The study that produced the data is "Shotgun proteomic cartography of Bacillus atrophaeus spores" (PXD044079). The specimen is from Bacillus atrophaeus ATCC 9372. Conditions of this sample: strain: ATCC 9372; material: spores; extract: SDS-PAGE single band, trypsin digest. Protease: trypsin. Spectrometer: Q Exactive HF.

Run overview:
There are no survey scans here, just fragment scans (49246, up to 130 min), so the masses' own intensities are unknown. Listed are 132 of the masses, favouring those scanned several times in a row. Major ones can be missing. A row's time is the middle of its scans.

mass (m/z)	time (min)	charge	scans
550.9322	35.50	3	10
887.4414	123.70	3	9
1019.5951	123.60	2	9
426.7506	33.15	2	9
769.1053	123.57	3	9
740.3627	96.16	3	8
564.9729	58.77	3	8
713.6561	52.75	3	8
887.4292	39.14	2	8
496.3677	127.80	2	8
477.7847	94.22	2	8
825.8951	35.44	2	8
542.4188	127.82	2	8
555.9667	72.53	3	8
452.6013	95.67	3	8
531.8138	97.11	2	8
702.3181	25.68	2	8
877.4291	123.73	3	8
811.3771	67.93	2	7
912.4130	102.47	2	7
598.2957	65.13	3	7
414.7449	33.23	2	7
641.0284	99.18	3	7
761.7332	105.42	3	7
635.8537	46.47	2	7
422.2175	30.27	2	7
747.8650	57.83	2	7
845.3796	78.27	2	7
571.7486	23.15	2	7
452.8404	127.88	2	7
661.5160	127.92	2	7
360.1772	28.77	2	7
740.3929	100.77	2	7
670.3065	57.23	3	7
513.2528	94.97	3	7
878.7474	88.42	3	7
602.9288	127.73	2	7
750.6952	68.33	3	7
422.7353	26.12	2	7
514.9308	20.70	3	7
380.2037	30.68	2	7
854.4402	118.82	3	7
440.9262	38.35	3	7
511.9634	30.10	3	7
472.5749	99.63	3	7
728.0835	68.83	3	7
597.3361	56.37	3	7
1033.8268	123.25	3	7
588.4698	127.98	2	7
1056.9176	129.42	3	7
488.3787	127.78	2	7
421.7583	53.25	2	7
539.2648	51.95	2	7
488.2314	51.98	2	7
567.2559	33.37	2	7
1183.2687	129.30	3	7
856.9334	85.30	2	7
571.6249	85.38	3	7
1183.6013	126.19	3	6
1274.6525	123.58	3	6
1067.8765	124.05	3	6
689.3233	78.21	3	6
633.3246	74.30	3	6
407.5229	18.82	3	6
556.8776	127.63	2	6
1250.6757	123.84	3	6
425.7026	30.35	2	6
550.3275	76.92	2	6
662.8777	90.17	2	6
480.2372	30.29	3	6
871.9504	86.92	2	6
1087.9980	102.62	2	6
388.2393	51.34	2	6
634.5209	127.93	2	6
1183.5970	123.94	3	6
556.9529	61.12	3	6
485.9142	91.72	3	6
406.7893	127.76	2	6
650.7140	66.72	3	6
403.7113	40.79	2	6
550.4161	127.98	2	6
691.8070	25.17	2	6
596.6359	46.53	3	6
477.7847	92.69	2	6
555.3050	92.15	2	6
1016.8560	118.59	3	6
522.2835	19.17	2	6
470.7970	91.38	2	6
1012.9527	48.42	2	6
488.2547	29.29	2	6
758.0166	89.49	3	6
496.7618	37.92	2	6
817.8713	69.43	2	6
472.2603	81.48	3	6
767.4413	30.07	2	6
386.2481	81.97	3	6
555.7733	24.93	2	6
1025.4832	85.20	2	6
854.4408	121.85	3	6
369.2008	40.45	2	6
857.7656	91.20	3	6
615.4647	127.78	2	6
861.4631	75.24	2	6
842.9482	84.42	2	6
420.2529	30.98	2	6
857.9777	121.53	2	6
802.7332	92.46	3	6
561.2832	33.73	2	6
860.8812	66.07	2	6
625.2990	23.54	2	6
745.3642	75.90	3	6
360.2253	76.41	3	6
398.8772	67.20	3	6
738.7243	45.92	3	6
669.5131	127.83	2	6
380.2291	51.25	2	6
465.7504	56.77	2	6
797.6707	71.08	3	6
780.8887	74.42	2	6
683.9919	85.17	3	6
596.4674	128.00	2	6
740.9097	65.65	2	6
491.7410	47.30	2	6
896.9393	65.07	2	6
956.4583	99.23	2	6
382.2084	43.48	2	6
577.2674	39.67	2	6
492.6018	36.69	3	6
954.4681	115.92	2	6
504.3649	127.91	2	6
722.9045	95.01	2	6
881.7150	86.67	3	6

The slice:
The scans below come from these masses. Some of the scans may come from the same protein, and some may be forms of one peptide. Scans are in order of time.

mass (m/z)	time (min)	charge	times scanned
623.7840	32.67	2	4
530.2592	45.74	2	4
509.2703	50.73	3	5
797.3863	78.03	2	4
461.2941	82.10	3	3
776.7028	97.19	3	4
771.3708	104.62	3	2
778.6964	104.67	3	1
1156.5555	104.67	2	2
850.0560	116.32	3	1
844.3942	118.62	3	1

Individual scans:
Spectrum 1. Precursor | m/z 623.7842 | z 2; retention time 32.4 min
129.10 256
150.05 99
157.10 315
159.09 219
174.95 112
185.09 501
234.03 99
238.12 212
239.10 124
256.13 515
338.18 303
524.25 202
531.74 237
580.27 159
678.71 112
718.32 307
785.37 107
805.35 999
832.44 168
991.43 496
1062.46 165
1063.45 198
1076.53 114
Peak annotations: y2 338.18, y4 524.25, y6 718.32, y7 805.35, y8 991.43, y9 1062.46, y9²⁺ 531.74, y10²⁺ 580.27, b2 185.09, b3 256.13, b3-H2O 238.12, a2 157.10, Imm-W 159.09, y9 13C 1063.45
Peptide candidates:
#1 SPAWSGHGEYR [very high, 99%]

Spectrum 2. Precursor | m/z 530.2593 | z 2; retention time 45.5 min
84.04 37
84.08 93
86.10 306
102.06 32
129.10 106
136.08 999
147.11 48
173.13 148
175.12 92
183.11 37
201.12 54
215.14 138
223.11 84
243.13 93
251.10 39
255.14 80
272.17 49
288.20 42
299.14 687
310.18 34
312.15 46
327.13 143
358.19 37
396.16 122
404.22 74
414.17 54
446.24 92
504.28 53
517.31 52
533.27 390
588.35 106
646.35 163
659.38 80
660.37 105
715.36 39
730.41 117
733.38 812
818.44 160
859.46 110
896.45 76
Peak annotations: y1 175.12, y2 272.17, y4 446.24, y5 533.27, y6 646.35, y7 733.38, y8 896.45, b2 327.13, b3 414.17, y2-NH3 255.14, y7-H2O²⁺ 358.19, b3-H2O 396.16, a2 299.14, internal SI-CO 173.13, internal SI-H2O 183.11, internal SI 201.12, internal YS-CO 223.11, internal YS 251.10, Imm-L/I 86.10, Imm-Y 136.08
Peptide candidates:
#1 YYSISSSPR [very high, 99%]

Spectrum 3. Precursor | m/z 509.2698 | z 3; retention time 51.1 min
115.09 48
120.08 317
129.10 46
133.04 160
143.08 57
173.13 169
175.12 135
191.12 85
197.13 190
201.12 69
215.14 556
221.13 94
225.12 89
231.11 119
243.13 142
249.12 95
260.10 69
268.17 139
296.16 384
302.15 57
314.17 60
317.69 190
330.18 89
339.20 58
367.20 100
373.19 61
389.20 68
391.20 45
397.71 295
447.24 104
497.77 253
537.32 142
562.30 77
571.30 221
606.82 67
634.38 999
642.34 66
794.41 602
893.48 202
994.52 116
Peak annotations: y1 175.12, y4 537.32, y5 634.38, y5²⁺ 317.69, y6 794.41, y6²⁺ 397.71, y7 893.48, y7²⁺ 447.24, y8 994.52, y8²⁺ 497.77, y9²⁺ 571.30, y10²⁺ 606.82, y11²⁺ 642.34, b2 243.13, b3 314.17, y6-NH3²⁺ 389.20, y9-H2O²⁺ 562.30, b2-H2O 225.12, b3-H2O 296.16, b4-H2O 367.20, a2 215.14, internal AA-CO 115.09, internal AA 143.08, internal TV-CO 173.13, internal TV 201.12, internal FT-CO 221.13, internal FT-H2O 231.11, internal FT 249.12, internal VC[+57.0215] 260.10, internal AAFT 391.20, Imm-F 120.08, Imm-C(cam) 133.04
Peptide candidates:
#1 ELAAFTVC[+57.0215]PPHKR [very high, 99%]

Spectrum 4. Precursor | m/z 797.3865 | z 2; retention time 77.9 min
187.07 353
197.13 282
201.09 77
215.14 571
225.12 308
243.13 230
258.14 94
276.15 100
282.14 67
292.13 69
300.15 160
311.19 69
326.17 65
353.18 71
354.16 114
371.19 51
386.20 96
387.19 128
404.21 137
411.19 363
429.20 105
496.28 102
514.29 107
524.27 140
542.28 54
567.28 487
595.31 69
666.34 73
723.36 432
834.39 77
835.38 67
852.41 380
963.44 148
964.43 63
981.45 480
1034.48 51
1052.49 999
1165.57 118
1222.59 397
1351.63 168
Peak annotations: y2 276.15, y3 404.21, y4 567.28, y5 666.34, y6 723.36, y7 852.41, y8 981.45, y9 1052.49, y10 1165.57, y11 1222.59, y12 1351.63, b2 243.13, b4 429.20, b5 542.28, y2-H2O 258.14, y3-H2O 386.20, y3-NH3 387.19, y7-H2O 834.39, y7-NH3 835.38, y8-H2O 963.44, y8-NH3 964.43, y9-H2O 1034.48, b2-H2O 225.12, b3-H2O 354.16, b4-H2O 411.19, b5-H2O 524.27, b6-H2O 595.31, a2 215.14, a5 514.29, internal EG 187.07, internal AE 201.09, internal LEG-H2O 282.14, internal YQ 292.13, internal LEG 300.15, internal EGLA 371.19
Peptide candidates:
#1 ELEGLAEEGVYQEK [very high, 99%]

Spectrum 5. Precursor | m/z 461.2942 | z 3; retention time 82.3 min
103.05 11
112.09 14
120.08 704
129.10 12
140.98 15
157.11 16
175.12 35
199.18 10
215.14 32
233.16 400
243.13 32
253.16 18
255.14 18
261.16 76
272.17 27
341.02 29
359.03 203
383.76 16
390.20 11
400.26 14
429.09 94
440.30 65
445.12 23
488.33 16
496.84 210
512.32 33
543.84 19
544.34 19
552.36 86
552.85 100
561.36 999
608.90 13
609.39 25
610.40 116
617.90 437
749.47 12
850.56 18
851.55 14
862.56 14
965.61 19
Peak annotations: y1 175.12, y2 272.17, y3 400.26, y5 610.40, y6²⁺ 383.76, y7²⁺ 440.30, y8²⁺ 496.84, y9²⁺ 561.36, y10²⁺ 617.90, b2 261.16, b3 390.20, y1-H2O 157.11, y2-NH3 255.14, y6-NH3 749.47, y7-NH3 862.56, y8-NH3²⁺ 488.33, y9-H2O²⁺ 552.36, y9-NH3²⁺ 552.85, y10-H2O²⁺ 608.90, y10-NH3²⁺ 609.39, a2 233.16, internal LE-CO 215.14, internal LE 243.13, internal ELLR 512.32, Imm-R-NH3 112.09, Imm-F 120.08
Peptide candidates:
#1 FLELLRPLKPR [very high, 99%]

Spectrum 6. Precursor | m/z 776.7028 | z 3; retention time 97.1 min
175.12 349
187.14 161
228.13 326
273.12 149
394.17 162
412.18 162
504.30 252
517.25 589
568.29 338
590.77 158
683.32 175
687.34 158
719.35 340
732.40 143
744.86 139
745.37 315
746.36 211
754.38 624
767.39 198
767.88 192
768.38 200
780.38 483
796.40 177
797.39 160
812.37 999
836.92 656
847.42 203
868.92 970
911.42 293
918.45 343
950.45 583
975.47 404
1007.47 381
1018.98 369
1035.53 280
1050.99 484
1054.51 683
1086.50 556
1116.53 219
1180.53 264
Peak annotations: y1 175.12, y4 568.29, y5 683.32, y6 796.40, y7 911.42, y10 1180.53, y10²⁺ 590.77, y12²⁺ 719.35, y14²⁺ 812.37, y15²⁺ 868.92, y16²⁺ 950.45, y17²⁺ 1007.47, y18²⁺ 1050.99, y19²⁺ 1086.50, b3 228.13, y6-CH4SO 732.40, y10-CH4SO 1116.53, y14-CH4SO²⁺ 780.38, y15-CH4SO²⁺ 836.92, y16-CH4SO²⁺ 918.45, y17-CH4SO²⁺ 975.47, y18-CH4SO²⁺ 1018.98, y19-CH4SO²⁺ 1054.51, b5-NH3 412.18, b7-H2O 687.34, internal ASN 273.12
Peptide candidates:
#1 GVASNYLADRTPGDDIDM[+15.9949]FVR [very high, 99%]

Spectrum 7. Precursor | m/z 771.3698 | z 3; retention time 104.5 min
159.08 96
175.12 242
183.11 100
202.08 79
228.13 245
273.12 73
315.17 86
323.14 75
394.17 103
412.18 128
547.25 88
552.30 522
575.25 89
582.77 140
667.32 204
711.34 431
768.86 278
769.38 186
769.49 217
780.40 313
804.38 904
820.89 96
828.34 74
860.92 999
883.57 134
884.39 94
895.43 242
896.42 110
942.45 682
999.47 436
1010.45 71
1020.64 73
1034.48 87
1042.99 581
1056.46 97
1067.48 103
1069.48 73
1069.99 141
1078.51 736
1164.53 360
Against scan 6, this peptide measures about 16.00 Da lighter. Recurring here: that scan's b3 and y1. Moved by the same mass: scan 6's y4 to 552.30, y5 to 667.32, y6 to 780.40, y7 to 895.43, y10 to 1164.53.
Peak annotations: y1 175.12, y4 552.30, y5 667.32, y6 780.40, y7 895.43, y8 1010.45, y9 1067.48, y10 1164.53, y10²⁺ 582.77, y12²⁺ 711.34, y13²⁺ 768.86, y14²⁺ 804.38, y15²⁺ 860.92, y16²⁺ 942.45, y17²⁺ 999.47, y18²⁺ 1042.99, y19²⁺ 1078.51, b3 228.13, b4 315.17, b20²⁺ 1069.48, y18-NH3²⁺ 1034.48, y19-NH3²⁺ 1069.99, b5-NH3 412.18, b6-NH3 575.25, internal AS 159.08, internal SN 202.08, internal ASN 273.12
Peptide candidates:
#1 GVASNYLADRTPGDDIDMFVR [very high, 99%]

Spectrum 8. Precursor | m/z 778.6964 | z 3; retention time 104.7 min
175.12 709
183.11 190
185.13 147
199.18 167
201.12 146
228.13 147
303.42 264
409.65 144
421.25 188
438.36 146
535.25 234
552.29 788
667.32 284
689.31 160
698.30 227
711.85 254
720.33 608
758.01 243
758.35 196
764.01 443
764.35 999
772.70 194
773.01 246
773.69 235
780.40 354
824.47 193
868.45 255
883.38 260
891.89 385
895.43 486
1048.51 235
Peak annotations: y1 175.12, y3 421.25, y4 552.29, y5 667.32, y6 780.40, y7 895.43, b3 228.13, b10²⁺ 535.25, b14²⁺ 720.33, b17²⁺ 891.89, b17-NH3²⁺ 883.38, precursor-H2O³⁺ 772.70, precursor-NH3³⁺ 773.01, internal LA 185.13
Peptide candidates:
#1 GVASNYLADRTPGDDIDMFVR + a sodium ion in place of a proton (+21.982 Da) (site open) [low, 40%]
#2 other [low, 60%]

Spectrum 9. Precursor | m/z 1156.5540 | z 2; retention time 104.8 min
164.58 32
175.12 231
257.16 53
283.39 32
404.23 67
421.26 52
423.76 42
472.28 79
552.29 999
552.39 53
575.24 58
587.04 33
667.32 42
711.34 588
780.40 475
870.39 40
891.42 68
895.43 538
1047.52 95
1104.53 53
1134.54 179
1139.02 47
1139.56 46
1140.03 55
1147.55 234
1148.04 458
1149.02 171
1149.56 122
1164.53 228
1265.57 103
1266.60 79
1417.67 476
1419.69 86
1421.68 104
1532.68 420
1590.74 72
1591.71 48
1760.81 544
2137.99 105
Same neutral mass as scan 7, at another charge and at about the same time. Recurring here: that scan's y1, y4, y5, y6, y7, y10 and y12²⁺.
Peak annotations: y1 175.12, y3 421.26, y4 552.29, y5 667.32, y6 780.40, y7 895.43, y10 1164.53, y11 1265.57, y12 1421.68, y12²⁺ 711.34, b9 891.42, b10 1047.52, b14 1417.67, b15 1532.68, b17 1760.81, b20 2137.99, y2-NH3 257.16, y3-NH3 404.23, b6-NH3 575.24, precursor-H2O²⁺ 1147.55, precursor-NH3²⁺ 1148.04
Peptide candidates:
#1 GVASNYLADRTPGDDIDMFVR [high, 90%]

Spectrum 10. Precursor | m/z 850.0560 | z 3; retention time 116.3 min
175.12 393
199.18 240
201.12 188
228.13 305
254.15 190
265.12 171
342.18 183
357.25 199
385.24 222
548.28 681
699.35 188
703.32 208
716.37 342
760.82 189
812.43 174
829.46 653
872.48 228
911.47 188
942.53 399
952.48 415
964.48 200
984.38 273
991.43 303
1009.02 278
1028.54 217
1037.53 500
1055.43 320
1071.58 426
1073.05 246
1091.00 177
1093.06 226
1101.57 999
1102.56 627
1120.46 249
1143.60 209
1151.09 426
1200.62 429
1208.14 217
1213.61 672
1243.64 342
Peak annotations: y1 175.12, y4 548.28, y7 984.38, y8 1055.43, b6 716.37, b7 829.46, b8 942.53, b9 1071.58, b10 1200.62, b6-NH3 699.35, b7-NH3 812.43, b16-H2O²⁺ 991.43
Peptide candidates:
#1 RISMLDLLEEYEAC[+57.0215]EM[+15.9949]PFER with an M+1 precursor [high, 90%]

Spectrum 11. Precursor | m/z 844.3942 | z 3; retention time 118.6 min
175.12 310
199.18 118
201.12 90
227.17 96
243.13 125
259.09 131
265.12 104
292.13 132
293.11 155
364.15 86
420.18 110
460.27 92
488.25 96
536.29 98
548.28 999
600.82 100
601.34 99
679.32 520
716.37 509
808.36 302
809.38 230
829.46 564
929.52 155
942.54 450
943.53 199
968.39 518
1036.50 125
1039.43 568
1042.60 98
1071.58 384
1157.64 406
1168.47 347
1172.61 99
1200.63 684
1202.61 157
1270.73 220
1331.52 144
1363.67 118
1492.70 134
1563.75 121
Peak annotations: y1 175.12, y4 548.28, y5 679.32, y6 808.36, y7 968.39, y8 1039.43, y9 1168.47, b6 716.37, b7 829.46, b8 942.54, b9 1071.58, b9²⁺ 536.29, b10 1200.63, b10²⁺ 600.82, b13 1563.75, internal LL-CO 199.18, internal IS 201.12, internal LL 227.17, internal LE 243.13, internal EE 259.09, internal EY-CO 265.12, internal EY 293.11, internal YEA 364.15
Peptide candidates:
#1 RISMLDLLEEYEAC[+57.0215]EMPFER [very high, 99%]

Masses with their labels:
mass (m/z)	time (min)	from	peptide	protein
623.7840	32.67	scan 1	SPAWSGHGEYR	Bifunctional cytochrome P450/NADPH--P450 reductase (A0ABN3Z921)
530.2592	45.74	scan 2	YYSISSSPR	Bifunctional cytochrome P450/NADPH--P450 reductase (A0ABN3Z921)
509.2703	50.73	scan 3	ELAAFTVC[+57.0215]PPHKR	Bifunctional cytochrome P450/NADPH--P450 reductase (A0ABN3Z921)
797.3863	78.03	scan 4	ELEGLAEEGVYQEK	Bifunctional cytochrome P450/NADPH--P450 reductase (A0ABN3Z921)
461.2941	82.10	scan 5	FLELLRPLKPR	Bifunctional cytochrome P450/NADPH--P450 reductase (A0ABN3Z921)
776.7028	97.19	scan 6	GVASNYLADRTPGDDIDM[+15.9949]FVR	Bifunctional cytochrome P450/NADPH--P450 reductase (A0ABN3Z921)
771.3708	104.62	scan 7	GVASNYLADRTPGDDIDMFVR	Bifunctional cytochrome P450/NADPH--P450 reductase (A0ABN3Z921)
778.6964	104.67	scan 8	GVASNYLADRTPGDDIDMFVR plus a sodium ion in place of a proton (+21.982 Da), site not determined (only a guess)	Bifunctional cytochrome P450/NADPH--P450 reductase (A0ABN3Z921), if the peptide is right
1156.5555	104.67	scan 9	GVASNYLADRTPGDDIDMFVR	Bifunctional cytochrome P450/NADPH--P450 reductase (A0ABN3Z921)
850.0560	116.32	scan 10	RISMLDLLEEYEAC[+57.0215]EM[+15.9949]PFER with an M+1 precursor	Bifunctional cytochrome P450/NADPH--P450 reductase (A0ABN3Z921)
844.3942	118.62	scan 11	RISMLDLLEEYEAC[+57.0215]EMPFER	Bifunctional cytochrome P450/NADPH--P450 reductase (A0ABN3Z921)

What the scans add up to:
- Scans 1, 2, 3, 4, 5, 6, 7, 9, 10 and 11: 7 peptides of Bifunctional cytochrome P450/NADPH--P450 reductase (BATR1942_01195, A0ABN3Z921). These scans cover residues 779-805, 810-849 and 864-895 of its 1061 residues. Scan 8 may belong here too.